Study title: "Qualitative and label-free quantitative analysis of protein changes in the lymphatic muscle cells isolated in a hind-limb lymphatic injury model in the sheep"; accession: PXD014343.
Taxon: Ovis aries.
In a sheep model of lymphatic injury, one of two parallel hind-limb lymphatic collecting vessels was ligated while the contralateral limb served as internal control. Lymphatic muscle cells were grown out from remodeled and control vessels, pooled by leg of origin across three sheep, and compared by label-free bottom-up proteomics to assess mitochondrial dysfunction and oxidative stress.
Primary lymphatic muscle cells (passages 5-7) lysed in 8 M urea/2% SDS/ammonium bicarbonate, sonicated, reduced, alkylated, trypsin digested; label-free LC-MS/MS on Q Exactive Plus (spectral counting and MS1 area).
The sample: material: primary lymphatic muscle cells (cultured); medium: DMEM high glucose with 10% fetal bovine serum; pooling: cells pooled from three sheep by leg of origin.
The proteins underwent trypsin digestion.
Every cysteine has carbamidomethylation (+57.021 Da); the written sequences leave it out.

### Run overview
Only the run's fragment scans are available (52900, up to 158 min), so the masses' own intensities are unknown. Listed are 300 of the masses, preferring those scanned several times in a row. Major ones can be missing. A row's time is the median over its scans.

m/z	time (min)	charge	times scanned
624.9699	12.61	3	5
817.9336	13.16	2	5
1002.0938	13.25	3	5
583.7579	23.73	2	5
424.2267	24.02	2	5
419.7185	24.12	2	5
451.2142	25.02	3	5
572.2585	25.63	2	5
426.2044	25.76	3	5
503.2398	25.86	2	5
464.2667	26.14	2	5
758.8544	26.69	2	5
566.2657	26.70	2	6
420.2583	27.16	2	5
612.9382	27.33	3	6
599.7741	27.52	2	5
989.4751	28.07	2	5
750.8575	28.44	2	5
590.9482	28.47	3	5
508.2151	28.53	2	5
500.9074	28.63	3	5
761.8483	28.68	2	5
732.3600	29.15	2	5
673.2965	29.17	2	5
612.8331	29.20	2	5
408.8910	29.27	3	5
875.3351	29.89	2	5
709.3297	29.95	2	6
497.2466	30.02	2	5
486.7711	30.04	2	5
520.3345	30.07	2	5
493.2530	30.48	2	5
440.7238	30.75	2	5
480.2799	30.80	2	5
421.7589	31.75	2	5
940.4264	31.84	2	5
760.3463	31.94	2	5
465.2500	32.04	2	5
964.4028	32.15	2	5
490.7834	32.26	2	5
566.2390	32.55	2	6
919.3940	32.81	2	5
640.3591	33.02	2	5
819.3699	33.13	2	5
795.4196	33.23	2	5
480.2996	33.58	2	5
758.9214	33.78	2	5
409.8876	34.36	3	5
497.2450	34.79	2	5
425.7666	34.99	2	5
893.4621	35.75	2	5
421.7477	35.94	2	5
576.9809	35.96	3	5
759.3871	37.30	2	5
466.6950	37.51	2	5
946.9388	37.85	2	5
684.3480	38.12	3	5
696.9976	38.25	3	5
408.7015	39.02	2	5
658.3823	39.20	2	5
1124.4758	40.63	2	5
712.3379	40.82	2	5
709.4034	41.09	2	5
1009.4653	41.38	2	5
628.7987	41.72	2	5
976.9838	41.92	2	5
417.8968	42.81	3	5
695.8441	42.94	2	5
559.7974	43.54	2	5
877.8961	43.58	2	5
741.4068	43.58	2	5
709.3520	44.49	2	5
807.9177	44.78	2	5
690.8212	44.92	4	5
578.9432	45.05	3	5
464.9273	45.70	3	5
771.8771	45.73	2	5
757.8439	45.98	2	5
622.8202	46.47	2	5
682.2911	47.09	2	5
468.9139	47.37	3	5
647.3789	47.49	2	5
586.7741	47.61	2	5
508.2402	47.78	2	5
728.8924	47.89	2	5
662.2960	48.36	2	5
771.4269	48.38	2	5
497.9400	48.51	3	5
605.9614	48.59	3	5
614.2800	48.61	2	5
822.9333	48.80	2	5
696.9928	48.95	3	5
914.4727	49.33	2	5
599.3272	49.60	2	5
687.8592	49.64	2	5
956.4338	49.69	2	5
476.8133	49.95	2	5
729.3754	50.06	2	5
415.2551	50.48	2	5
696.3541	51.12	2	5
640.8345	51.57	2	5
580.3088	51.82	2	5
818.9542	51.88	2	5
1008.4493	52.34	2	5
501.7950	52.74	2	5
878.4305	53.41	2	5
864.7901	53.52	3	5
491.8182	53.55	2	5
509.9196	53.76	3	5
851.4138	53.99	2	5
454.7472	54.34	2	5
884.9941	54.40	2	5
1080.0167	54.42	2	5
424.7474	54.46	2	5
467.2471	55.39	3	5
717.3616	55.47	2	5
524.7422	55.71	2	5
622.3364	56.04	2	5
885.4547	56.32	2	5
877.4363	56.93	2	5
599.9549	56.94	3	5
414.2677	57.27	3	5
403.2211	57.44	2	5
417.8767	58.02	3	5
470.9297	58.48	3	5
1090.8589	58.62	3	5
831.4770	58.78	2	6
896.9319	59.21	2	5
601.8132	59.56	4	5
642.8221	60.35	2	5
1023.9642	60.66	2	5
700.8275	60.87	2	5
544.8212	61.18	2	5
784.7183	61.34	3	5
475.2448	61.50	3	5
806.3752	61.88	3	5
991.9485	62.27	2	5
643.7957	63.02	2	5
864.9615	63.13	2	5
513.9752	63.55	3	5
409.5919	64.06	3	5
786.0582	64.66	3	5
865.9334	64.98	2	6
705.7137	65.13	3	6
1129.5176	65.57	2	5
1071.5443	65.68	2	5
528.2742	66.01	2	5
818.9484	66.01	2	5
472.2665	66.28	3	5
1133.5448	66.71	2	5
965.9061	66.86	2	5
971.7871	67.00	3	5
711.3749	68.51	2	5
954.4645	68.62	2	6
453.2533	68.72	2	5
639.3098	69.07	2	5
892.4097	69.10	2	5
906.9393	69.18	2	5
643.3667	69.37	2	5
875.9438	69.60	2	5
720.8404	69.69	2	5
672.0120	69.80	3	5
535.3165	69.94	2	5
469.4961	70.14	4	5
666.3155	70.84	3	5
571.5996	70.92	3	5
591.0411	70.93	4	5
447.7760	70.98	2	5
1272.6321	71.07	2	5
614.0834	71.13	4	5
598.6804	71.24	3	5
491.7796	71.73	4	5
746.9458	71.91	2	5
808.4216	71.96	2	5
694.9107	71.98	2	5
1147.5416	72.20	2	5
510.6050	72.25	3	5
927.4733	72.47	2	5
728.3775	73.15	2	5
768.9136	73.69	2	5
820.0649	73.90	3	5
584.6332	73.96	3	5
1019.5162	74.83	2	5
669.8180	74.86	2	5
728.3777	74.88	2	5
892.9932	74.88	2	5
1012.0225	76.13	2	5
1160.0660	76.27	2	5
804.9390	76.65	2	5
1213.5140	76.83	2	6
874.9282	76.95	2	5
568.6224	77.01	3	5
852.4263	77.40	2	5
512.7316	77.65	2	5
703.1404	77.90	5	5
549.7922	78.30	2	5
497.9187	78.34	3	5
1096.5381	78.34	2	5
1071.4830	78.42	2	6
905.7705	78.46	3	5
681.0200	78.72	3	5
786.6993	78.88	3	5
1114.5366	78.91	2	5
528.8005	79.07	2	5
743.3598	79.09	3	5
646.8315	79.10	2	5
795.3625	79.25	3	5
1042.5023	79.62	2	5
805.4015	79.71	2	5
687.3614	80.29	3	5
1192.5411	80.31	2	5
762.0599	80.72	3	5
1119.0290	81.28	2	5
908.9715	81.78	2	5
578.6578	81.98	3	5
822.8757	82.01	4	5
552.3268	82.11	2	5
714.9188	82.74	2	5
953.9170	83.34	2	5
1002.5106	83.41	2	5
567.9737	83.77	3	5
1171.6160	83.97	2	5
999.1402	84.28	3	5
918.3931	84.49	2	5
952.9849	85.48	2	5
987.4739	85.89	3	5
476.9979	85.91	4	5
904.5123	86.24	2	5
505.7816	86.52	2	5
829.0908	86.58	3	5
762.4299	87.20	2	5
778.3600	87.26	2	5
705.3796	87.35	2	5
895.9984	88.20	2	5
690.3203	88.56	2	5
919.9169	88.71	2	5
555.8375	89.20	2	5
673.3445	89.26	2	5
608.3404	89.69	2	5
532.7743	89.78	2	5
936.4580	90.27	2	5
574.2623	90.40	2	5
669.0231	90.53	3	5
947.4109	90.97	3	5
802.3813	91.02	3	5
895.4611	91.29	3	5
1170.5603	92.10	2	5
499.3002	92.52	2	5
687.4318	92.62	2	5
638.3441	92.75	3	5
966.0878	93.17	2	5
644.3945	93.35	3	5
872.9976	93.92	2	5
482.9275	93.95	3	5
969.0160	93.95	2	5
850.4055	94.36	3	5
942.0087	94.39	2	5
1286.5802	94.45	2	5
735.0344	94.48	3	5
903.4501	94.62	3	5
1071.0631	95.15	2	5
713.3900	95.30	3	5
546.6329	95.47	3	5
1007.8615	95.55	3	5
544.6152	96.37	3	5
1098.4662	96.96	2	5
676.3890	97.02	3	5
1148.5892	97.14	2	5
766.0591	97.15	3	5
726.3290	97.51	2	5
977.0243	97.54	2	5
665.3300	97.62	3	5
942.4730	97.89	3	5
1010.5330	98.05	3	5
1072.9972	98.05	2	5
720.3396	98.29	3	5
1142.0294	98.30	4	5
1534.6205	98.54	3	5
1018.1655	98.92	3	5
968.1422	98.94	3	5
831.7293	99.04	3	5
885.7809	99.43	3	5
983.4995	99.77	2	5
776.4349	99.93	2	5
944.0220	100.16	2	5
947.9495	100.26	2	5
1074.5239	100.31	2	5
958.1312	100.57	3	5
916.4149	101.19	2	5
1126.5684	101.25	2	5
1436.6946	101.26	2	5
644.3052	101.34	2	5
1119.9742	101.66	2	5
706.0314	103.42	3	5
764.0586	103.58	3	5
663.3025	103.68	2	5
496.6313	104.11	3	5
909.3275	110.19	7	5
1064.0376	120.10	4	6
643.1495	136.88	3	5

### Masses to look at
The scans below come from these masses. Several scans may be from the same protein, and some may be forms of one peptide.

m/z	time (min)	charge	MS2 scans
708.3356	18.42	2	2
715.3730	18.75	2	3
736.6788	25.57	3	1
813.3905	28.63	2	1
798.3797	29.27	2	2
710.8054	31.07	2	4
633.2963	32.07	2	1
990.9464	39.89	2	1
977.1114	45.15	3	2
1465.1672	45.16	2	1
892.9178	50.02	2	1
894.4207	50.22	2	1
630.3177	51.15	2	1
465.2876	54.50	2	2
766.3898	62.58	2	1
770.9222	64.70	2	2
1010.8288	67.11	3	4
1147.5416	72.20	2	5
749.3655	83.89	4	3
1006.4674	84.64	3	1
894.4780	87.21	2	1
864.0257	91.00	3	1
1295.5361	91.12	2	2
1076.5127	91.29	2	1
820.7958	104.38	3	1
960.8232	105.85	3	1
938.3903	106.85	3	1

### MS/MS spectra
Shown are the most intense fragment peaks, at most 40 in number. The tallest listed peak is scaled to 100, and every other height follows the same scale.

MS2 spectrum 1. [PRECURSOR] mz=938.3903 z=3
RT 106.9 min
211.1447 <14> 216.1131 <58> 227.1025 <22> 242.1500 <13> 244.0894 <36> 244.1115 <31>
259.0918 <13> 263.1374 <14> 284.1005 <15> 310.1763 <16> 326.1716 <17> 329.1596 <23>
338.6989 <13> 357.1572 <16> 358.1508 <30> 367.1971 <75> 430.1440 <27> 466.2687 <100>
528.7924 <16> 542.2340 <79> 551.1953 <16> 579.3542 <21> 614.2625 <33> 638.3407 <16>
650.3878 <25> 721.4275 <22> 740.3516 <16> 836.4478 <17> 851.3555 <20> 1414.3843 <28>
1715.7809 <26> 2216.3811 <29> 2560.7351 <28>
Ranked matches: none found

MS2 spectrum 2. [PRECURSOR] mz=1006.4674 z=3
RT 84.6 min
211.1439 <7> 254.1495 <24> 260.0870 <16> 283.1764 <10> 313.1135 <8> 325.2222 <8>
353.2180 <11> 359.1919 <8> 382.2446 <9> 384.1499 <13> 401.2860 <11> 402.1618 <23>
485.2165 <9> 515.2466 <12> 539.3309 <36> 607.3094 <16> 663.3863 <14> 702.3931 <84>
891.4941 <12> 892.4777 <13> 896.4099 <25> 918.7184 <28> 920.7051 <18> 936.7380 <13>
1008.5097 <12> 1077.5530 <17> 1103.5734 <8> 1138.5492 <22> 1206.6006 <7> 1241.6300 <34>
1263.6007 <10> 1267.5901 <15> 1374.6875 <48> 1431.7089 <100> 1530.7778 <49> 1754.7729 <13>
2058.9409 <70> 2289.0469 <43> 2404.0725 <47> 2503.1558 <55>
Ranked matches: {"SGDAAIVDMVP[Oxidation]GKSM[Oxidation]CVESFSDYPPLGR": "65%", "SGDAAIVDM[Oxidation]VPGKSM[Oxidation]CVESFSDYPPLGR": "20%"}
Source protein: a variant or close relative of Eukaryotic translation elongation factor 1 alpha 1 (LOC105601979, A0AC11EC21)
Interpreted peaks for the leading candidate:
211.1439	internal-PL
260.0870	b3
313.1135	b4-H2O
384.1499	b5-H2O
402.1618	b5
515.2466	b6
539.3309	y5
702.3931	y6
1138.5492	y10
1267.5901	y11
2058.9409	y18
2289.0469	y20
2404.0725	y21
2503.1558	y22

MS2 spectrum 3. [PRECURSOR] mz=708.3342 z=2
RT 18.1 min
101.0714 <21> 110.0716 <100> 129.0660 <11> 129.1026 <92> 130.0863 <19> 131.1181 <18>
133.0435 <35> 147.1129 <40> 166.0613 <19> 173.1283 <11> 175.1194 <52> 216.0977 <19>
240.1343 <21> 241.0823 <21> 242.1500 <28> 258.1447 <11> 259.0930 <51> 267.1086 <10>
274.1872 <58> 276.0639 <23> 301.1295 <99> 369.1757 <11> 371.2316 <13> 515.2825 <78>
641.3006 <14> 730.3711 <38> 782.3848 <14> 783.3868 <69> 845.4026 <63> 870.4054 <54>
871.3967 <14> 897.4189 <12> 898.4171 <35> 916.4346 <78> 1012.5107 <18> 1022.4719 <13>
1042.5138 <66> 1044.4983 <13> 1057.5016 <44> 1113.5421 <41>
Ranked matches: {"EELQAN[Deamidated]GSAPAAEK": "99%"}
Source protein: Myristoylated alanine-rich C-kinase substrate (JEQ12_018695, A0A835ZYX0)
Interpreted peaks:
101.0714	imm. Q
129.1026	y1-H2O
130.0863	y1-NH3
147.1129	y1
216.0977	internal-GSA
240.1343	internal-APA
241.0823	b2-H2O
258.1447	y2-H2O
259.0930	b2
369.1757	internal-PAAE
515.2825	y5
730.3711	y8
845.4026	y9
898.4171	y10-H2O
916.4346	y10
1044.4983	y11

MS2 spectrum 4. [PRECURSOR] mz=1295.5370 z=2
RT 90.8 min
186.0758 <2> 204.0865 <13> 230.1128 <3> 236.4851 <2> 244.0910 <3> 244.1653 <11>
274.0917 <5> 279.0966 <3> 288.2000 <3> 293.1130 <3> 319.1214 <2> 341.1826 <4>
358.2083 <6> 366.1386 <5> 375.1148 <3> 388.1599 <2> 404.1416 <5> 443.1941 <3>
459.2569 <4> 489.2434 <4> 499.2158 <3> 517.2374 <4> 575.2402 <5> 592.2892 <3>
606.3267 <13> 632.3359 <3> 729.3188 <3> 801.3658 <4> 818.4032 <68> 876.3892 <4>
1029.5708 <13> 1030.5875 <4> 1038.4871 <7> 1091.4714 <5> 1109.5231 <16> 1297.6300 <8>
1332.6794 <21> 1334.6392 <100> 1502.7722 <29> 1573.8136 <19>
Ranked matches: {"DGSDYEGWCWPGAAGYPDFTNPK": "90%"}
Source protein: Neutral alpha-glucosidase AB (JEQ12_011139, A0A835ZMS9)
Interpreted peaks:
244.1653	y2
279.0966	internal-DY
293.1130	internal-YE
341.1826	y3-NH3
358.2083	y3
375.1148	b4
404.1416	internal-GWC
459.2569	y4
517.2374	internal-PGAAGY
606.3267	y5
818.4032	y7
1038.4871	y9
1109.5231	y10
1334.6392	y13

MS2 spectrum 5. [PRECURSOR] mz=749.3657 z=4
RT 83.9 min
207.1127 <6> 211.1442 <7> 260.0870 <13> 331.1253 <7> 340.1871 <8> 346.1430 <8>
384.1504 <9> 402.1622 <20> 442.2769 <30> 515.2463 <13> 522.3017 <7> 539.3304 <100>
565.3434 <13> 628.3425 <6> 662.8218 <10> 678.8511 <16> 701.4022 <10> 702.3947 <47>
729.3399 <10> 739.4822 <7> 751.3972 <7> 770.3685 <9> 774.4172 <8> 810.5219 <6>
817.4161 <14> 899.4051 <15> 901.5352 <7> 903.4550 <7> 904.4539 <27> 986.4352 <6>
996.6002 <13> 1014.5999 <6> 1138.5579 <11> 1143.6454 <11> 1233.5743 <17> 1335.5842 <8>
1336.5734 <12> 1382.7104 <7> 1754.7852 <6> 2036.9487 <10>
Ranked matches: {"SGDAAIVDMVPGKPMCVKSFSDYPPLGR": "90%"}
Source protein: a variant or close relative of Eukaryotic translation elongation factor 1 alpha 1 (LOC105601979, A0AC11EC21)
Interpreted peaks:
211.1442	internal-PL
260.0870	b3
331.1253	b4
346.1430	internal-VDM
384.1504	b5-H2O
402.1622	b5
442.2769	y4
515.2463	b6
522.3017	y5-NH3
539.3304	y5
702.3947	y6
729.3399	b8
817.4161	y7
904.4539	y8
1138.5579	y10

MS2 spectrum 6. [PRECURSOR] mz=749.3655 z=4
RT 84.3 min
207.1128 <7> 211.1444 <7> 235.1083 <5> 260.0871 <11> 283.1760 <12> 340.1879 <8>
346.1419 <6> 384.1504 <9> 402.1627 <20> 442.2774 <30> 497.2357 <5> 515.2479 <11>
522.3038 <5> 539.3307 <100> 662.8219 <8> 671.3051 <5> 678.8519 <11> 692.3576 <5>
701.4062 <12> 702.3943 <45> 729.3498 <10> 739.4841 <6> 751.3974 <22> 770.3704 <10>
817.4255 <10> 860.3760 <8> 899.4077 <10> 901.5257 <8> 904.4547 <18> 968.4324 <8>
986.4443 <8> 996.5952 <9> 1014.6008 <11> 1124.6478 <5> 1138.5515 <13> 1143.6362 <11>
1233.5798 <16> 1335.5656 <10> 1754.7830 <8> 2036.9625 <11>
Same precursor as scan 5 and at about the same time. The peaks in common include that scan's b6, b8, y4, y5, y6, y7, y8 and y10.
Ranked matches: {"SGDAAIVDMVPGKPMCVKSFSDYPPLGR": "90%"}
Source protein: a variant or close relative of Eukaryotic translation elongation factor 1 alpha 1 (LOC105601979, A0AC11EC21)
Interpreted peaks:
207.1128	internal-SF-CO
211.1444	internal-PL
235.1083	internal-SF
260.0871	b3
283.1760	internal-PGK
346.1419	internal-VDM
384.1504	b5-H2O
402.1627	b5
442.2774	y4
497.2357	b6-H2O
515.2479	b6
522.3038	y5-NH3
539.3307	y5
671.3051	internal-PGKPMC
702.3943	y6
729.3498	b8
817.4255	y7
860.3760	b9
904.4547	y8
1138.5515	y10

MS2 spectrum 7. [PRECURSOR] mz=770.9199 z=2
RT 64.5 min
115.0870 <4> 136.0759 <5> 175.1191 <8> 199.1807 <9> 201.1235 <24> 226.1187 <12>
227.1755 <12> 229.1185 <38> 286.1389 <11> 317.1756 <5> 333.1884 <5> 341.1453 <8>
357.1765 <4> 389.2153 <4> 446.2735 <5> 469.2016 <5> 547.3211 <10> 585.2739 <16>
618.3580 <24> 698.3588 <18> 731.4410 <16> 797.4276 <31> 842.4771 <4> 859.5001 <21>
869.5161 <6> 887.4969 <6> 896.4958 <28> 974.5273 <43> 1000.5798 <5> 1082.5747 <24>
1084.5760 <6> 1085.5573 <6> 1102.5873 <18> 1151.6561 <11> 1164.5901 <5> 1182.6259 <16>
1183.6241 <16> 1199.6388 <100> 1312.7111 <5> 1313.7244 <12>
Ranked matches: {"VELPQDQLATLTGR": "99%"}
Source protein: Malate dehydrogenase (JEQ12_012624, A0A6P3EED1)
Interpreted peaks:
175.1191	y1
201.1235	a2
226.1187	internal-PQ
229.1185	b2
333.1884	y3
341.1453	internal-PQD
446.2735	y4
469.2016	internal-PQDQ
547.3211	y5
618.3580	y6
731.4410	y7
842.4771	y8-NH3
859.5001	y8
974.5273	y9
1084.5760	y10-H2O
1085.5573	y10-NH3
1102.5873	y10
1199.6388	y11
1312.7111	y12
Likely also present: DLGATWVVLGHSER/2 at m/z 770.40, with b3 286.1389, b4 357.1765, y5 585.2739, y6 698.3588, y7 797.4276, y8 896.4958, y9 1082.5747, y10 1183.6241

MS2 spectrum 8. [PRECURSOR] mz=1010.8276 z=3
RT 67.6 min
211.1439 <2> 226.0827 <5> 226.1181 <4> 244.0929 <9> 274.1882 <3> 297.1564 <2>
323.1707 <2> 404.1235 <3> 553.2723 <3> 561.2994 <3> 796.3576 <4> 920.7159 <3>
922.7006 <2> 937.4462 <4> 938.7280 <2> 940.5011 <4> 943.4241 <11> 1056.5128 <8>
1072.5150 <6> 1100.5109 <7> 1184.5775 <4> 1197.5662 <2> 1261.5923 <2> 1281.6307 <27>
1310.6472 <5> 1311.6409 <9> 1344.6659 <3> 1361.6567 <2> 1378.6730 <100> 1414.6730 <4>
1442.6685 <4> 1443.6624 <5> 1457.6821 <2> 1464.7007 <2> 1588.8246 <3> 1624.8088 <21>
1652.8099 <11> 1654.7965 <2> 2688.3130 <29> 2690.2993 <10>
Ranked matches: {"ENVPENNRPATGYPLPPQIFNESQYR": "90%"}
Source protein: SH3 domain-binding glutamic acid-rich-like protein (JEQ12_020134, A0A6P3EN38)
Interpreted peaks:
211.1439	internal-PL
226.0827	b2-H2O
226.1181	internal-PQ
244.0929	b2
323.1707	internal-PPQ
553.2723	y4
796.3576	y6
943.4241	y7
1056.5128	y8
1184.5775	y9
1261.5923	b12-H2O
1281.6307	y10
1344.6659	y23²⁺
1361.6567	y11-NH3
1378.6730	y11
1414.6730	a13
1442.6685	b13
1443.6624	b13 13C
1588.8246	y13
1624.8088	a15
1652.8099	b15
2688.3130	y23

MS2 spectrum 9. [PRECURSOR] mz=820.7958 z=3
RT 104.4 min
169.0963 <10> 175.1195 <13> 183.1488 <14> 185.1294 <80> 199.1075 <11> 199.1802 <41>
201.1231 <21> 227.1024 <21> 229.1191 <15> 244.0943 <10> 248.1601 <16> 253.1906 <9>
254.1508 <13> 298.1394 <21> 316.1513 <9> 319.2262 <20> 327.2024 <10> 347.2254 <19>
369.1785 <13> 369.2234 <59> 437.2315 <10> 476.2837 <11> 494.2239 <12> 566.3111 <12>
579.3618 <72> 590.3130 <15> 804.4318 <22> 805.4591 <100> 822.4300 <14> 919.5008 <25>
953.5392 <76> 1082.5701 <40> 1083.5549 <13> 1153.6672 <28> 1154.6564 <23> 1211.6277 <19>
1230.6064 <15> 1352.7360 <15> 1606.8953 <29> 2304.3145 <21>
Ranked matches: {"ALLDSLQLGPDALTVHLLNEVTK": "90%"}
Source protein: Neutral alpha-glucosidase AB (JEQ12_011139, A0A835ZMS9)
Interpreted peaks:
185.1294	b2
248.1601	y2
298.1394	internal-LDS-H2O
316.1513	internal-LDS
347.2254	y3
590.3130	y5
953.5392	y8
1153.6672	y10
1606.8953	y15
Likely also present: ILGGVISAISEAAAQYNPEPLPPR/3 at m/z 821.78, with y1 175.1195, y3 369.2234, y5 579.3618, y7 805.4591, y8 919.5008

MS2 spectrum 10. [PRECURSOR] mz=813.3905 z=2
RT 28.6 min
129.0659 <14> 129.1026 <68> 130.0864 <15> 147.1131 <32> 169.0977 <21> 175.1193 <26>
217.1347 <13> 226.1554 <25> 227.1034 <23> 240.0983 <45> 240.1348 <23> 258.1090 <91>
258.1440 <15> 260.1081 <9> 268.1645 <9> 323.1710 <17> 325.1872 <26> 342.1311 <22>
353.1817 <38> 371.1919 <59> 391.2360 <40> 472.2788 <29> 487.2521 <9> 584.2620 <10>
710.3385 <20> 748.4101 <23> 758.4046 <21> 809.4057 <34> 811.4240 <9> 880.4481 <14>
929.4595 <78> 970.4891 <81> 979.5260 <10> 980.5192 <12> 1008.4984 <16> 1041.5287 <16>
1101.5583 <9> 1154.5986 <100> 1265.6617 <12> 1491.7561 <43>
Ranked matches: {"DEPAATAPDAGASPVEK": "90%"}
Source protein: a variant or close relative of Myristoylated alanine-rich C-kinase substrate (JEQ12_018695, A0A835ZYX0)
Interpreted peaks:
129.1026	y1-H2O
130.0864	y1-NH3
147.1131	y1
240.1348	internal-PAA
258.1440	y2-H2O
342.1311	b3
371.1919	y8-NH3²⁺
472.2788	y4
758.4046	y8
970.4891	y10
1041.5287	y11

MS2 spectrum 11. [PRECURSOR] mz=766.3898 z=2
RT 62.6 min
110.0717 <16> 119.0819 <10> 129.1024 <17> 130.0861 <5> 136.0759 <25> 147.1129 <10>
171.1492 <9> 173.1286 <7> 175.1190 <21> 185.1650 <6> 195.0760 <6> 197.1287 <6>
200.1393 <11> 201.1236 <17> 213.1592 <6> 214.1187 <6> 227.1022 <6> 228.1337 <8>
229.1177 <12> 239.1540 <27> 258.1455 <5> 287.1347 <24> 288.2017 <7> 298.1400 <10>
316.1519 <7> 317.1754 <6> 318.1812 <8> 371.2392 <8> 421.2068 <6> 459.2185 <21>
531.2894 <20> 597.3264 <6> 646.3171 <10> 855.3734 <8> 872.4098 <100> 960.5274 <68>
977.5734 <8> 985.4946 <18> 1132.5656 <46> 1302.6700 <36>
Ranked matches: {"TQGLFLPEDENLR": "99%"}
Source protein: Aspartyl/asparaginyl beta-hydroxylase (JEQ12_019319, A0A836A166)
Interpreted peaks:
175.1190	y1
200.1393	internal-NL-CO
227.1022	internal-PE
228.1337	internal-NL
287.1347	b3
288.2017	y2
318.1812	internal-GLF
531.2894	y4
646.3171	y5
872.4098	y7
985.4946	y8
1132.5656	y9
1302.6700	y11

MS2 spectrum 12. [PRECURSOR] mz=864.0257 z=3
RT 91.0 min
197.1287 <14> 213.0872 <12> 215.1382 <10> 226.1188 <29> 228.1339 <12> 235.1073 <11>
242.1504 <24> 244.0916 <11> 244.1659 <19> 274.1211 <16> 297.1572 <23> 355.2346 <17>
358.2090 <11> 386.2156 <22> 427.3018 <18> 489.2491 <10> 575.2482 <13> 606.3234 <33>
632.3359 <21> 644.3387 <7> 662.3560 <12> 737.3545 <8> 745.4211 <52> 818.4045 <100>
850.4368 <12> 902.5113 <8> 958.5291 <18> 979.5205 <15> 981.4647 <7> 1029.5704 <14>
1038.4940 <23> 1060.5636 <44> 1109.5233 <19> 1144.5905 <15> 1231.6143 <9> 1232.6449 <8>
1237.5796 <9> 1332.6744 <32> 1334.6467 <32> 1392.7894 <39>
Same neutral mass as scan 4, in a different charge state and at about the same time. Recurring here: scan 4's y2, y3, y5, y7, y9, y10 and y13.
Ranked matches: {"DGSDYEGWCWPGAAGYPDFTNPK": "90%"}
Source protein: Neutral alpha-glucosidase AB (JEQ12_011139, A0A835ZMS9)
Interpreted peaks:
226.1188	internal-PGA
244.1659	y2
297.1572	internal-PGAA
358.2090	y3
575.2482	internal-PDFTN
606.3234	y5
818.4045	y7
981.4647	y8
1038.4940	y9
1109.5233	y10
1237.5796	y12
1334.6467	y13

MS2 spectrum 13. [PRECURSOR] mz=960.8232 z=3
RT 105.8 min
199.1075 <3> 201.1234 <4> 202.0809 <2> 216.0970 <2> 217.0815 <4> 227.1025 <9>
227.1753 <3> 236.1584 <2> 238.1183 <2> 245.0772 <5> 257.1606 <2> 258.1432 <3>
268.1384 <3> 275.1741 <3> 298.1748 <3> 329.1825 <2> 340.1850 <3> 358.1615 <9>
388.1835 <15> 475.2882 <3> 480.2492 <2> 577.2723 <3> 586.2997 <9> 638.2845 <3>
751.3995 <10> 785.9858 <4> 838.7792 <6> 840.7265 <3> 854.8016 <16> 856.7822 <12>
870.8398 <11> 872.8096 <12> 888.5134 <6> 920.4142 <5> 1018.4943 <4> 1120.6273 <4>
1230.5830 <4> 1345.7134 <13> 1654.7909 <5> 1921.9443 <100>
Ranked matches: unidentified

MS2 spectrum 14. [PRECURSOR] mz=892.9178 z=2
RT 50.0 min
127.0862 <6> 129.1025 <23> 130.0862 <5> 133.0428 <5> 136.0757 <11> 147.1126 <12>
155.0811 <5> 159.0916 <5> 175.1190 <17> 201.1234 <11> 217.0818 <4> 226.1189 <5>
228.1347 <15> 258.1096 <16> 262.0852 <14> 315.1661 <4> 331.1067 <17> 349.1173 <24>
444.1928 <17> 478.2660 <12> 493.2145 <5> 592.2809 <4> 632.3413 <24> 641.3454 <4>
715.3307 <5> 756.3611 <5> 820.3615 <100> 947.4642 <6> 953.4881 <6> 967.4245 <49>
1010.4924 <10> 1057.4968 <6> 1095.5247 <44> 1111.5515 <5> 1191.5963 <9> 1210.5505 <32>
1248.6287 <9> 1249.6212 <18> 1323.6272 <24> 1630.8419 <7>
Ranked matches: {"TCSLLDKFPETTGCR": "99%"}
Source protein: Aspartyl/asparaginyl beta-hydroxylase (JEQ12_019319, A0A836A166)
Interpreted peaks:
133.0428	imm. C(cam)
175.1190	y1
201.1234	internal-SL
262.0852	b2
331.1067	b3-H2O
349.1173	b3
444.1928	b4-H2O
493.2145	y4
820.3615	y7
947.4642	b8-H2O
967.4245	y8
1095.5247	y9
1210.5505	y10
1323.6272	y11

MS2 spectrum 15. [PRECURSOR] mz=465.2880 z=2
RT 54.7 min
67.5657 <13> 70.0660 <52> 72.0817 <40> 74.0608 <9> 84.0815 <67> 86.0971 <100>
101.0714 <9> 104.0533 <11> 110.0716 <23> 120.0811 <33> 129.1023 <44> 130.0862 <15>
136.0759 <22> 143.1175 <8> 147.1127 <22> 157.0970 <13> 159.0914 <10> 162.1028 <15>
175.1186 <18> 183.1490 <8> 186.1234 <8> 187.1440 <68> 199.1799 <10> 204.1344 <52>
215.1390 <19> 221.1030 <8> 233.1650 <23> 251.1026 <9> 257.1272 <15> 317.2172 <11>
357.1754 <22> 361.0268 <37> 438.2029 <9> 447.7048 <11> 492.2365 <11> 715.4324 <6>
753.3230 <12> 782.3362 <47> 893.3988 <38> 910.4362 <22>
Ranked matches: {"TLINELVK": "25%"}
Source protein: Dynein cytoplasmic 1 heavy chain 1 (DYNC1H1, A0AC11BPL4), if the peptide is right
Interpreted peaks:
72.0817	imm. V
74.0608	a1
84.0815	imm. K-NH3
86.0971	imm. L/I
129.1023	y1-H2O
130.0862	y1-NH3
147.1127	y1
187.1440	a2
215.1390	b2
357.1754	internal-INE
715.4324	y6

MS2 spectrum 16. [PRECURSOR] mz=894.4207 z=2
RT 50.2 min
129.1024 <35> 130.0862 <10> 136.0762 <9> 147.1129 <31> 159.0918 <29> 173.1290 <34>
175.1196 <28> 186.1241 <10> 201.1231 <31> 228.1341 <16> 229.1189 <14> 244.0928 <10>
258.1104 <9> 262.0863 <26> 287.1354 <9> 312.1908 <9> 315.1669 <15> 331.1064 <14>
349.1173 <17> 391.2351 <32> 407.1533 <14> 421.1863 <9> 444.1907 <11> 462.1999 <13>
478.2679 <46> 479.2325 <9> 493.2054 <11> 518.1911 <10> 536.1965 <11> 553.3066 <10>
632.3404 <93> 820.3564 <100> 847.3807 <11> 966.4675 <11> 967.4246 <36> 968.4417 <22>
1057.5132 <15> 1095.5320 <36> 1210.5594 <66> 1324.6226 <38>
Ranked matches: {"TCSLLDKFPETTGCR selected as M+3": "99%"}
Source protein: Aspartyl/asparaginyl beta-hydroxylase (JEQ12_019319, A0A836A166)
Interpreted peaks:
175.1196	y1
262.0863	b2
331.1064	b3-H2O
349.1173	b3
444.1907	b4-H2O
462.1999	b4
820.3564	y7
967.4246	y8
1095.5320	y9
1210.5594	y10

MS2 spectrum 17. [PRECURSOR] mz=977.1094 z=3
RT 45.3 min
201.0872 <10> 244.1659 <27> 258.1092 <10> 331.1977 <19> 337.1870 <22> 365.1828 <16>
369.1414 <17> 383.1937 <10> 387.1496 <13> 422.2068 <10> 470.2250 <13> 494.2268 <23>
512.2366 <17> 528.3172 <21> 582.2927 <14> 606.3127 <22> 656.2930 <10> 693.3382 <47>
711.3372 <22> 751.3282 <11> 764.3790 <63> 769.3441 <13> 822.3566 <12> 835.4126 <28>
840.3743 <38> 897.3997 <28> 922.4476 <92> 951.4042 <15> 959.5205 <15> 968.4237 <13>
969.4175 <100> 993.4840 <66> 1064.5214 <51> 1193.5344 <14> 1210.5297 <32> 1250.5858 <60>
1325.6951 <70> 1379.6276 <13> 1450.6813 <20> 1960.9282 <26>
Ranked matches: {"EGPVEGEAAEPGSPTAAEGEAASAASSTSSPK": "99%"}
Source protein: Myristoylated alanine-rich C-kinase substrate (JEQ12_018695, A0A835ZYX0)
Interpreted peaks:
244.1659	y2
331.1977	y3
365.1828	b4-H2O
383.1937	b4
470.2250	internal-PTAAE
494.2268	b5-H2O
512.2366	b5
606.3127	y6
693.3382	y7
751.3282	b8-H2O
764.3790	y8
769.3441	b8
822.3566	b9-H2O
835.4126	y9
840.3743	b9
922.4476	y10
951.4042	b10-H2O
969.4175	b10
993.4840	y11
1064.5214	y12
1210.5297	b13
1250.5858	y14
1379.6276	y15
1450.6813	y16
1960.9282	y22
Likely also present: EAGELKPEEEITVGPVQK/2 at m/z 977.01, with b2 201.0872, b3 258.1092, b4 387.1496, y5 528.3172, y12 1325.6951

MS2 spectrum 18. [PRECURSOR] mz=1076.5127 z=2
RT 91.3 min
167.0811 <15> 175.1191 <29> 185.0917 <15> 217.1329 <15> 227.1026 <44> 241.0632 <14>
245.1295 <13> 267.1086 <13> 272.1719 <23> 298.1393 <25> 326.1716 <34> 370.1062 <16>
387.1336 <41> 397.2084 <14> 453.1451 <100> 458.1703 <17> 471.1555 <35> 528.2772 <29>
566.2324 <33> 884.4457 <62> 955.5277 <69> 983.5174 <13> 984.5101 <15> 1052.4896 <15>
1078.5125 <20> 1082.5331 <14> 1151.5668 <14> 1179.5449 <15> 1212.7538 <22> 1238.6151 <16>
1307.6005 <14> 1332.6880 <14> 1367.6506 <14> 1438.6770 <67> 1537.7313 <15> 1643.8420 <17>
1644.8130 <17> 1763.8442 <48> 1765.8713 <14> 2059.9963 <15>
Ranked matches: {"GSPFPEVAESVQQELESYR": "90%"}
Source protein: Sec1 family domain containing 1 (SCFD1, A0AC11EJ73)
Interpreted peaks:
175.1191	y1
326.1716	internal-PEV
397.2084	internal-PEVA
1052.4896	y8
1082.5331	b11-H2O
1151.5668	y9
1238.6151	y10
1367.6506	y11
1438.6770	y12
1537.7313	y13
1763.8442	y15

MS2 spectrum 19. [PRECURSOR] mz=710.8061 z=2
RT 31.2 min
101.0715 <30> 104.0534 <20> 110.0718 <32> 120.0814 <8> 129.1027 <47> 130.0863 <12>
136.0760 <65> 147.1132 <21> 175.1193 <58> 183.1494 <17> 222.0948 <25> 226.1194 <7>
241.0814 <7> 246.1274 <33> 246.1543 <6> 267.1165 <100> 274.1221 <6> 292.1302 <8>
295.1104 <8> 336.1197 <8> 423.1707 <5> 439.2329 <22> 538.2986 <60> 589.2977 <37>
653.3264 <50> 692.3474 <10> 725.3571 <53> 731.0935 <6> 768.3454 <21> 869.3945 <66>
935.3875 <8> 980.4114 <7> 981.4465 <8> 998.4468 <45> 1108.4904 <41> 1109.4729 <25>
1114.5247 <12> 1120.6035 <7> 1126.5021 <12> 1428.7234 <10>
Ranked matches: {"MYQETDDVTYR": "99%"}
Source protein: Aspartyl/asparaginyl beta-hydroxylase (JEQ12_019319, A0A836A166)
Interpreted peaks:
101.0715	imm. Q
104.0534	imm. M
136.0760	imm. Y
175.1193	y1
267.1165	a2
292.1302	internal-YQ
295.1104	b2
423.1707	b3
439.2329	y3
538.2986	y4
653.3264	y5
768.3454	y6
869.3945	y7
998.4468	y8
1108.4904	y9-H2O
1109.4729	y9-NH3
1126.5021	y9

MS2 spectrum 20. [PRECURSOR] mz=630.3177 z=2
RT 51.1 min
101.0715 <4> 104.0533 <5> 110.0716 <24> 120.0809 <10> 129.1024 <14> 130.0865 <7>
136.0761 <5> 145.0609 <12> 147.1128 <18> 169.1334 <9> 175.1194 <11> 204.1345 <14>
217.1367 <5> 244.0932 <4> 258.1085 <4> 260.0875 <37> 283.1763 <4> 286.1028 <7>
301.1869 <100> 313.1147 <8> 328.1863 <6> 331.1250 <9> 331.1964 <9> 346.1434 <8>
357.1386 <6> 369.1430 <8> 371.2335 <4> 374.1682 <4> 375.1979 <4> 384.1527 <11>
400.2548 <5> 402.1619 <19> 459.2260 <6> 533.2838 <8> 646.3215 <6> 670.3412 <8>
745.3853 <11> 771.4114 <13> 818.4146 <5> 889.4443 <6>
Relative to scan 5, the neutral mass is about 1734.81 Da lighter. Shared peaks include that scan's b3, b4 and b5.
Ranked matches: {"SGDAAIVDMVPGK": "99%"}
Source protein: Eukaryotic translation elongation factor 1 alpha 1 (LOC105601979, A0AC11EC21)
Interpreted peaks:
104.0533	imm. M
129.1024	y1-H2O
130.0865	y1-NH3
145.0609	b2
147.1128	y1
204.1345	y2
244.0932	internal-GDA
258.1085	internal-DAA
260.0875	b3
283.1763	y3-H2O
301.1869	y3
313.1147	b4-H2O
328.1863	internal-IVD
331.1250	b4
346.1434	internal-VDM
374.1682	a5
384.1527	b5-H2O
400.2548	y4
402.1619	b5
459.2260	internal-IVDM
646.3215	y6
745.3853	y7

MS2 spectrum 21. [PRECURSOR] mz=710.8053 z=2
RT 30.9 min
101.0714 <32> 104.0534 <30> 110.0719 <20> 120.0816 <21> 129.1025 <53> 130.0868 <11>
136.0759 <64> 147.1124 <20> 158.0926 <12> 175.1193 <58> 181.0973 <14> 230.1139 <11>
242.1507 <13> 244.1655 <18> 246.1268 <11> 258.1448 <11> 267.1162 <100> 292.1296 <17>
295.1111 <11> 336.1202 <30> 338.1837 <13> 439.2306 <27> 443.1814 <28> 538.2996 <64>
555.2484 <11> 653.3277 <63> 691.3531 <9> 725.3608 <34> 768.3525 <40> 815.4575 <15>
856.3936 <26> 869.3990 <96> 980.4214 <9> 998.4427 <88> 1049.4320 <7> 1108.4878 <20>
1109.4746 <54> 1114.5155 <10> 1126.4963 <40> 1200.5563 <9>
Same precursor as scan 19 and at about the same time. Recurring here: scan 19's y1, y3, y4, y5, y6, y7, y8 and y9.
Ranked matches: {"MYQETDDVTYR": "99%"}
Source protein: Aspartyl/asparaginyl beta-hydroxylase (JEQ12_019319, A0A836A166)
Interpreted peaks:
101.0714	imm. Q
104.0534	imm. M
136.0759	imm. Y
158.0926	y1-NH3
175.1193	y1
267.1162	a2
292.1296	internal-YQ
295.1111	b2
338.1837	y2
439.2306	y3
538.2996	y4
653.3277	y5
768.3525	y6
869.3990	y7
998.4427	y8
1108.4878	y9-H2O
1109.4746	y9-NH3
1126.4963	y9

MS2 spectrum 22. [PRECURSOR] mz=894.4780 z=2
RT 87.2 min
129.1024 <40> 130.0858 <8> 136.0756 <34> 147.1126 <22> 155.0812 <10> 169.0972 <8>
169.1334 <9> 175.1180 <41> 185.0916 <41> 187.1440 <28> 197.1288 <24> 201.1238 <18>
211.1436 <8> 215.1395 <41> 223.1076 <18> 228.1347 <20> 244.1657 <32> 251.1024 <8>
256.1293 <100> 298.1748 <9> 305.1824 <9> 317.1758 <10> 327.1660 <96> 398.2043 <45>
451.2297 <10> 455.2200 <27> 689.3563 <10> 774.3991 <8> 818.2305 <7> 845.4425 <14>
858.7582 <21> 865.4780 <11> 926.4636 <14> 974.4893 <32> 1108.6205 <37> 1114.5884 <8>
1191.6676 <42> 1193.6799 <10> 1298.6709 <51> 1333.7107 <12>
Ranked matches: {"[Acetyl]-AAAAAGPGAPLSPDELLPK": "90%"}
Source protein: Translocase of outer mitochondrial membrane 22 (TOMM22, A0AC11D4L8)
Interpreted peaks:
129.1024	y1-H2O
130.0858	y1-NH3
147.1126	y1
155.0812	internal-GP
169.0972	internal-AP
185.0916	b2
201.1238	internal-LS
211.1436	internal-PL
228.1347	a3
244.1657	y2
256.1293	b3
298.1748	internal-PLS
327.1660	b4
398.2043	b5
455.2200	b6
1108.6205	y10

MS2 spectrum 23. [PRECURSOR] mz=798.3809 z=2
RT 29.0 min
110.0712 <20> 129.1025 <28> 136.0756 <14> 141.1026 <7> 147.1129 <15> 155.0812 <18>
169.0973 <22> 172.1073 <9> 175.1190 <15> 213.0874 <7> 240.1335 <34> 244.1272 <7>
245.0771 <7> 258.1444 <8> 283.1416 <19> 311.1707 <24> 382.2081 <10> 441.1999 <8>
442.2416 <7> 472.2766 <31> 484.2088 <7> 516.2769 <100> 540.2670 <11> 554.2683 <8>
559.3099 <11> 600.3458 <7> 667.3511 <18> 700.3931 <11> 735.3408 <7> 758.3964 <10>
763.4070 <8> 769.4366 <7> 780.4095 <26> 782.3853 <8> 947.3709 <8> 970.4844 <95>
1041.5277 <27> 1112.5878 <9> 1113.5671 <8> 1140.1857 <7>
Ranked matches: {"DEPAAAAPDAGASPVEK": "99%"}
Source protein: Myristoylated alanine-rich C-kinase substrate (JEQ12_018695, A0A835ZYX0)
Interpreted peaks:
129.1025	y1-H2O
147.1129	y1
240.1335	internal-PAA
245.0771	b2
258.1444	y2-H2O
311.1707	internal-PAAA
382.2081	internal-PAAAA
472.2766	y4
484.2088	b5
559.3099	y5
970.4844	y10
1041.5277	y11

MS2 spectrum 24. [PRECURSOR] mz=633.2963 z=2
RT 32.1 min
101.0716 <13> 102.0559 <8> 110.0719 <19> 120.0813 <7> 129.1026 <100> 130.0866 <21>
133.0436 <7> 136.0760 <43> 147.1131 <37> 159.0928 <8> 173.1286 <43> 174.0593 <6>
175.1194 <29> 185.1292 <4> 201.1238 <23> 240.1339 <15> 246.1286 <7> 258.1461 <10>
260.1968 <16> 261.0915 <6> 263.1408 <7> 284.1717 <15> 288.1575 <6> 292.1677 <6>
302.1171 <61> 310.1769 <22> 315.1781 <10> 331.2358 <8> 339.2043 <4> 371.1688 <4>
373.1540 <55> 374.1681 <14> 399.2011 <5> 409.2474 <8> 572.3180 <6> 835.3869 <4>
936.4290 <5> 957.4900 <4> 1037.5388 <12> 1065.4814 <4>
Ranked matches: {"SLETCLYDHK": "99%"}
Source protein: Dynein cytoplasmic 1 heavy chain 1 (DYNC1H1, A0AC11BPL4)
Interpreted peaks:
102.0559	imm. E
110.0719	imm. H
129.1026	y1-H2O
130.0866	y1-NH3
133.0436	imm. C(cam)
136.0760	imm. Y
147.1131	y1
173.1286	a2
201.1238	b2
284.1717	y2
399.2011	y3
835.3869	y6
936.4290	y7
1065.4814	y8

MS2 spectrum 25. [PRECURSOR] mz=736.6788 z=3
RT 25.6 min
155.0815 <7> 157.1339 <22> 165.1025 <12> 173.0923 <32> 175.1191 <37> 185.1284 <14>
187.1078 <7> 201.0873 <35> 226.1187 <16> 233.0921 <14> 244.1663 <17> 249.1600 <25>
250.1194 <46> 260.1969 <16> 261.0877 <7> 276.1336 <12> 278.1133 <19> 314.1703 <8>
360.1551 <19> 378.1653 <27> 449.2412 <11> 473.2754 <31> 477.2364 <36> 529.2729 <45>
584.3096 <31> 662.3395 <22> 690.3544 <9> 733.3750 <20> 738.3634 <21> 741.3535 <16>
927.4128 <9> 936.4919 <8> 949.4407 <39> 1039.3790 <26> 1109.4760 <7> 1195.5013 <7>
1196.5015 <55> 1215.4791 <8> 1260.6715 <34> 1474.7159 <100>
Ranked matches: {"AEVDMDTDAPQVSHKPGGEPK": "85%"}
Source protein: Dynein cytoplasmic 1 heavy chain 1 (DYNC1H1, A0AC11BPL4)
Interpreted peaks:
173.0923	a2
187.1078	y3²⁺
201.0873	b2
244.1663	y2
584.3096	y6
936.4919	y9
1260.6715	y12

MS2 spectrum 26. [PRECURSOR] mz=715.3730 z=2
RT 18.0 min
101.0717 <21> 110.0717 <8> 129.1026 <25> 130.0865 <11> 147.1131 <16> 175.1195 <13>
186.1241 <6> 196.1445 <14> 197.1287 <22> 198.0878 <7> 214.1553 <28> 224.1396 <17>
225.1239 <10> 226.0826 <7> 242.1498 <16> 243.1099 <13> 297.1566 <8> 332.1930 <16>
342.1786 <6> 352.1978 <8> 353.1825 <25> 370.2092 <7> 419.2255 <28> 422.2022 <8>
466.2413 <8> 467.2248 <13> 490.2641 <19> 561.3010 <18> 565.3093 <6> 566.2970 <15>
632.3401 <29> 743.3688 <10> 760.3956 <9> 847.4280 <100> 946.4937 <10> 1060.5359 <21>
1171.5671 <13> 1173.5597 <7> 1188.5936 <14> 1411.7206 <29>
Ranked matches: {"QLQNVSQAAASGGAK": "99%"}
Source protein: Dynein cytoplasmic 1 heavy chain 1 (DYNC1H1, A0AC11BPL4)
Interpreted peaks:
101.0717	a1
129.1026	y1-H2O
130.0865	y1-NH3
147.1131	y1
214.1553	a2
224.1396	b2-H2O
225.1239	b2-NH3
242.1498	b2
243.1099	internal-QN
332.1930	y4
342.1786	internal-QNV
352.1978	b3-H2O
353.1825	b3-NH3
370.2092	b3
419.2255	y5
466.2413	b4-H2O
467.2248	b4-NH3
490.2641	y6
561.3010	y7
565.3093	b5-H2O
566.2970	b5-NH3
632.3401	y8
743.3688	y9-NH3
760.3956	y9
847.4280	y10
946.4937	y11
1060.5359	y12
1171.5671	y13-NH3
1188.5936	y13

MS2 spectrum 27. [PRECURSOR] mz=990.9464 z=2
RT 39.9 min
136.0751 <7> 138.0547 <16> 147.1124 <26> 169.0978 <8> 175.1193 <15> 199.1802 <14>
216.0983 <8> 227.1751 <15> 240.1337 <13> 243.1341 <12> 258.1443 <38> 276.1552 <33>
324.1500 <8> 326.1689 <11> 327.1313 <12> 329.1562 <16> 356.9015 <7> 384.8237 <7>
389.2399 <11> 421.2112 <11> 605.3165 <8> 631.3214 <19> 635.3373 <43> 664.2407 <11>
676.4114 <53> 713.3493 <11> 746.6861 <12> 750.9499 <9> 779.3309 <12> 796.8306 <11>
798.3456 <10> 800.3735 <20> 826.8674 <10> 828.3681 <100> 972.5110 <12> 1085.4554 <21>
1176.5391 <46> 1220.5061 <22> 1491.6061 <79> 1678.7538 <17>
Ranked matches: {"DGRPLCEPCYQDTLEK": "99%"}
Source protein: Filamin-binding LIM protein 1 (JEQ12_003853, A0A836A3V1)
Interpreted peaks:
136.0751	imm. Y
147.1124	y1
243.1341	internal-LE
258.1443	y2-H2O
276.1552	y2
329.1562	b3
389.2399	y3
605.3165	y5
664.2407	internal-PCYQD
796.8306	b13²⁺
800.3735	a7
826.8674	y13²⁺
828.3681	b7
1085.4554	b9
1491.6061	b12

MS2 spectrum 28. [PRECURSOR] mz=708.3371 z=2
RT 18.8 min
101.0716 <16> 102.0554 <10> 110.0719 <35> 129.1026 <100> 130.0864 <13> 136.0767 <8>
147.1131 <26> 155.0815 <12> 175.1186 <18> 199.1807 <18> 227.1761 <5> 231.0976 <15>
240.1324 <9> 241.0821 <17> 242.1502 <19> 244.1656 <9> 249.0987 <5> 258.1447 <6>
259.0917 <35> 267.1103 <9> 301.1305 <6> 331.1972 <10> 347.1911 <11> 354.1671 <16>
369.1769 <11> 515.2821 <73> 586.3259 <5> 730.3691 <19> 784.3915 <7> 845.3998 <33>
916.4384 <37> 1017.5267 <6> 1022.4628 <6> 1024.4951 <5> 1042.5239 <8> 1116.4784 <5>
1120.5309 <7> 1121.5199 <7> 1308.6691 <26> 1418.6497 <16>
Same precursor as scan 3. Recurring here: scan 3's b2, y1, y5, y8, y9 and y10.
Ranked matches: {"EELQAN[Deamidated]GSAPAAEK": "99%"}
Source protein: Myristoylated alanine-rich C-kinase substrate (JEQ12_018695, A0A835ZYX0)
Interpreted peaks:
101.0716	imm. Q
102.0554	a1
129.1026	y1-H2O
130.0864	y1-NH3
147.1131	y1
231.0976	a2
240.1324	internal-APA
241.0821	b2-H2O
242.1502	internal-LQ
258.1447	y2-H2O
259.0917	b2
347.1911	y3
354.1671	b3-H2O
369.1769	internal-PAAE
515.2821	y5
586.3259	y6
730.3691	y8
845.3998	y9
916.4384	y10

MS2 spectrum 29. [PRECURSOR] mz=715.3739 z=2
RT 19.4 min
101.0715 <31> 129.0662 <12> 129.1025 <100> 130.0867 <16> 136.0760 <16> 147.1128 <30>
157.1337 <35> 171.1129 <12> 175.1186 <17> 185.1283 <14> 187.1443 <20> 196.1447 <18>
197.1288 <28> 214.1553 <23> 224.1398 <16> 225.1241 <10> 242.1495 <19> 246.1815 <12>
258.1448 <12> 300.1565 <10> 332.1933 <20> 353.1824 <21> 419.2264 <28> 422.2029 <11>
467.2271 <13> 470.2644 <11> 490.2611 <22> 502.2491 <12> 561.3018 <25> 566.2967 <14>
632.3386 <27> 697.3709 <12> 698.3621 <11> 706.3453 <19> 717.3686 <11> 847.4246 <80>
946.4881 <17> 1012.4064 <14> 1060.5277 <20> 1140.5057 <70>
The same precursor as scan 26. Recurring here: scan 26's y4, y5, y6, y7, y8, y10, y11 and y12.
Ranked matches: {"QLQNVSQAAASGGAK": "99%"}
Source protein: Dynein cytoplasmic 1 heavy chain 1 (DYNC1H1, A0AC11BPL4)
Interpreted peaks:
101.0715	a1
129.0662	internal-GA
129.1025	y1-H2O
130.0867	y1-NH3
147.1128	y1
214.1553	a2
224.1398	b2-H2O
225.1241	b2-NH3
242.1495	b2
258.1448	y3-NH3
332.1933	y4
353.1824	b3-NH3
419.2264	y5
467.2271	b4-NH3
490.2611	y6
561.3018	y7
566.2967	b5-NH3
632.3386	y8
847.4246	y10
946.4881	y11
1060.5277	y12

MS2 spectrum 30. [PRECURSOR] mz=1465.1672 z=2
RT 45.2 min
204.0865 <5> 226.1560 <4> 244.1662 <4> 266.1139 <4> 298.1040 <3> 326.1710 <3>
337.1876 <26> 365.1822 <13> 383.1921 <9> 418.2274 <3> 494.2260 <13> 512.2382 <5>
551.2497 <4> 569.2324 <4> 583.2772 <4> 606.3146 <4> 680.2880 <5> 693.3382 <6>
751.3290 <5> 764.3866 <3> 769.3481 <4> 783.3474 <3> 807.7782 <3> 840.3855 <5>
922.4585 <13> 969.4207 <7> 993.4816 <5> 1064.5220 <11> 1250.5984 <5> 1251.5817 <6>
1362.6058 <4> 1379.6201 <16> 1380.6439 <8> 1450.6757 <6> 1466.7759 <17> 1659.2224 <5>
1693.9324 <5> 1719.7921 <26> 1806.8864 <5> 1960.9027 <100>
Same neutral mass as scan 17, in a different charge state and at about the same time. The peaks in common include that scan's y8, y10, y11, y12, y14, y15, y16 and y22.
Ranked matches: {"EGPVEGEAAEPGSPTAAEGEAASAASSTSSPK": "99%"}
Source protein: Myristoylated alanine-rich C-kinase substrate (JEQ12_018695, A0A835ZYX0)
Interpreted peaks:
226.1560	y2-H2O
244.1662	y2
266.1139	b3-H2O
326.1710	internal-PVE
365.1822	b4-H2O
383.1921	b4
418.2274	y4
494.2260	b5-H2O
512.2382	b5
551.2497	b6-H2O
583.2772	internal-PVEGEA
606.3146	y6
680.2880	b7-H2O
693.3382	y7
751.3290	b8-H2O
764.3866	y8
769.3481	b8
840.3855	b9
922.4585	y10
969.4207	b10
993.4816	y11
1064.5220	y12
1250.5984	y14
1362.6058	y15-NH3
1379.6201	y15
1450.6757	y16
1719.7921	y19
1960.9027	y22

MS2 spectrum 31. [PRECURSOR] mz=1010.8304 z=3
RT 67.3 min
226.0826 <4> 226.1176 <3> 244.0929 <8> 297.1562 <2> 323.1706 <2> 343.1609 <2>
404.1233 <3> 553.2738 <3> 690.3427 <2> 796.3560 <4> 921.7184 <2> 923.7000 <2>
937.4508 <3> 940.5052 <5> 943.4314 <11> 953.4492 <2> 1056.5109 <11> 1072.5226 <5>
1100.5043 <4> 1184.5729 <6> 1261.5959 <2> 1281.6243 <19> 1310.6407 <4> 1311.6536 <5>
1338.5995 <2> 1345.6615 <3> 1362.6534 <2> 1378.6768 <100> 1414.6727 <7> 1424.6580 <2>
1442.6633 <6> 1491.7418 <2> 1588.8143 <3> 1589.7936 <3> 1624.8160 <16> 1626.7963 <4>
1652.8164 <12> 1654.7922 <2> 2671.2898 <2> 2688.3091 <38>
Same precursor as scan 8 and at about the same time. Recurring here: that scan's y6, y7, y8, y9, y10, y11, y13 and y23.
Ranked matches: {"ENVPENNRPATGYPLPPQIFNESQYR": "90%"}
Source protein: SH3 domain-binding glutamic acid-rich-like protein (JEQ12_020134, A0A6P3EN38)
Interpreted peaks:
226.0826	b2-H2O
226.1176	internal-PQ
244.0929	b2
323.1706	internal-PPQ
343.1609	b3
553.2738	y4
796.3560	y6
943.4314	y7
953.4492	b8
1056.5109	y8
1184.5729	y9
1261.5959	b12-H2O
1281.6243	y10
1378.6768	y11
1414.6727	a13
1424.6580	b13-H2O
1442.6633	b13
1491.7418	y12
1588.8143	y13
1624.8160	a15
1652.8164	b15
2671.2898	y23-NH3
2688.3091	y23

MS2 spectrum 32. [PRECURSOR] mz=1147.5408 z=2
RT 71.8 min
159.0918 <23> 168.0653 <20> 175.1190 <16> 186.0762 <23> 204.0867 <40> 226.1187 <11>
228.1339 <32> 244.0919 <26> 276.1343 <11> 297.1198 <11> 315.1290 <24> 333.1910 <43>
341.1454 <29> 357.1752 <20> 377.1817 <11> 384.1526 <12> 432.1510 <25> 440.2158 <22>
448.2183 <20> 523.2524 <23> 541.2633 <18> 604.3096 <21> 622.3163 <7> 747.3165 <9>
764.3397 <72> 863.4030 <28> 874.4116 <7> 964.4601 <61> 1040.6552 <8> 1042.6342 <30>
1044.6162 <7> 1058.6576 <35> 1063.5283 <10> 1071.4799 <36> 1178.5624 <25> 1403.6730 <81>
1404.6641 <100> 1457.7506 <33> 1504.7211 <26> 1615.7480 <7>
Ranked matches: {"LNEASFQTPQDVTVCGVDWK": "99%"}
Source protein: Synaptophysin like 1 (SYPL1, A0AC11ES67)
Interpreted peaks:
159.0918	imm. W
226.1187	internal-PQ
228.1339	b2
244.0919	internal-NE
276.1343	internal-FQ
297.1198	internal-NEA-H2O
315.1290	internal-NEA
333.1910	y2
341.1454	internal-PQD
357.1752	b3
377.1817	internal-FQT
440.2158	internal-PQDV
448.2183	y3
541.2633	internal-PQDVT
604.3096	y5
747.3165	y6-NH3
764.3397	y6
863.4030	y7
874.4116	b8-NH3
964.4601	y8
1063.5283	y9
1178.5624	y10
1403.6730	y12
1504.7211	y13
1615.7480	y14-NH3

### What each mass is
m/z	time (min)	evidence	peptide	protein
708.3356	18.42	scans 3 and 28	EELQAN[Deamidated]GSAPAAEK	Myristoylated alanine-rich C-kinase substrate (A0A835ZYX0)
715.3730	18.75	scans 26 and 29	QLQNVSQAAASGGAK	DYNC1H1
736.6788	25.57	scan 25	AEVDMDTDAPQVSHKPGGEPK	DYNC1H1
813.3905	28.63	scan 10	DEPAATAPDAGASPVEK	a variant or close relative of Myristoylated alanine-rich C-kinase substrate (A0A835ZYX0)
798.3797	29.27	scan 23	DEPAAAAPDAGASPVEK	Myristoylated alanine-rich C-kinase substrate (A0A835ZYX0)
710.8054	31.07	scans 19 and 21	MYQETDDVTYR	Aspartyl/asparaginyl beta-hydroxylase (A0A836A166)
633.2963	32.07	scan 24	SLETCLYDHK	DYNC1H1
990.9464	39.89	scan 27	DGRPLCEPCYQDTLEK	Filamin-binding LIM protein 1 (A0A836A3V1)
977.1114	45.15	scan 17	EGPVEGEAAEPGSPTAAEGEAASAASSTSSPK	Myristoylated alanine-rich C-kinase substrate (A0A835ZYX0)
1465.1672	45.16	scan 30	EGPVEGEAAEPGSPTAAEGEAASAASSTSSPK	Myristoylated alanine-rich C-kinase substrate (A0A835ZYX0)
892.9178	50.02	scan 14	TCSLLDKFPETTGCR	Aspartyl/asparaginyl beta-hydroxylase (A0A836A166)
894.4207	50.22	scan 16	TCSLLDKFPETTGCR selected as M+3	Aspartyl/asparaginyl beta-hydroxylase (A0A836A166)
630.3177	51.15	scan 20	SGDAAIVDMVPGK	Eukaryotic translation elongation factor 1 alpha 1 (A0AC11EC21)
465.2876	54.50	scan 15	TLINELVK (only a guess)	DYNC1H1, if the peptide is right
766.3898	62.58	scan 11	TQGLFLPEDENLR	Aspartyl/asparaginyl beta-hydroxylase (A0A836A166)
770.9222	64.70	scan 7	VELPQDQLATLTGR	Malate dehydrogenase (A0A6P3EED1)
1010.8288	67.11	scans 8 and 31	ENVPENNRPATGYPLPPQIFNESQYR	SH3 domain-binding glutamic acid-rich-like protein (A0A6P3EN38)
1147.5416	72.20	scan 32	LNEASFQTPQDVTVCGVDWK	SYPL1
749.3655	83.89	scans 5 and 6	SGDAAIVDMVPGKPMCVKSFSDYPPLGR	a variant or close relative of Eukaryotic translation elongation factor 1 alpha 1 (A0AC11EC21)
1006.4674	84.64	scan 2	SGDAAIVDMVP[Oxidation]GKSM[Oxidation]CVESFSDYPPLGR (site uncertain)	a variant or close relative of Eukaryotic translation elongation factor 1 alpha 1 (A0AC11EC21)
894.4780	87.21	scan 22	[Acetyl]-AAAAAGPGAPLSPDELLPK	TOMM22
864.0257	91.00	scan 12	DGSDYEGWCWPGAAGYPDFTNPK	Neutral alpha-glucosidase AB (A0A835ZMS9)
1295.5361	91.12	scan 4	DGSDYEGWCWPGAAGYPDFTNPK	Neutral alpha-glucosidase AB (A0A835ZMS9)
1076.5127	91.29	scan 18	GSPFPEVAESVQQELESYR	SCFD1
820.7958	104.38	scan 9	ALLDSLQLGPDALTVHLLNEVTK	Neutral alpha-glucosidase AB (A0A835ZMS9)
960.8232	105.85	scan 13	unknown	-
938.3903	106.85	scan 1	unknown	-

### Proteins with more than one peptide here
- Scans 2, 5, 6 and 20: 3 peptides of Eukaryotic translation elongation factor 1 alpha 1 (LOC105601979, A0AC11EC21) or of its close relatives.
- Scans 3, 10, 17, 23, 28 and 30: 4 peptides of Myristoylated alanine-rich C-kinase substrate (JEQ12_018695, A0A835ZYX0) or of its close relatives.
- Scans 4, 9 and 12: 2 peptides of Neutral alpha-glucosidase AB (JEQ12_011139, A0A835ZMS9). These scans cover residues 62-84 and 516-538 of its 966 residues.
- Scans 11, 14, 16, 19 and 21: 3 peptides of Aspartyl/asparaginyl beta-hydroxylase (JEQ12_019319, A0A836A166). These scans cover residues 249-259, 601-613 and 640-654 of its 751 residues.
- Scans 24, 25, 26 and 29: 3 peptides of Dynein cytoplasmic 1 heavy chain 1 (DYNC1H1, A0AC11BPL4). These scans cover residues 862-871, 933-953 and 4487-4501 of its 4645 residues. Scan 15 may belong here too.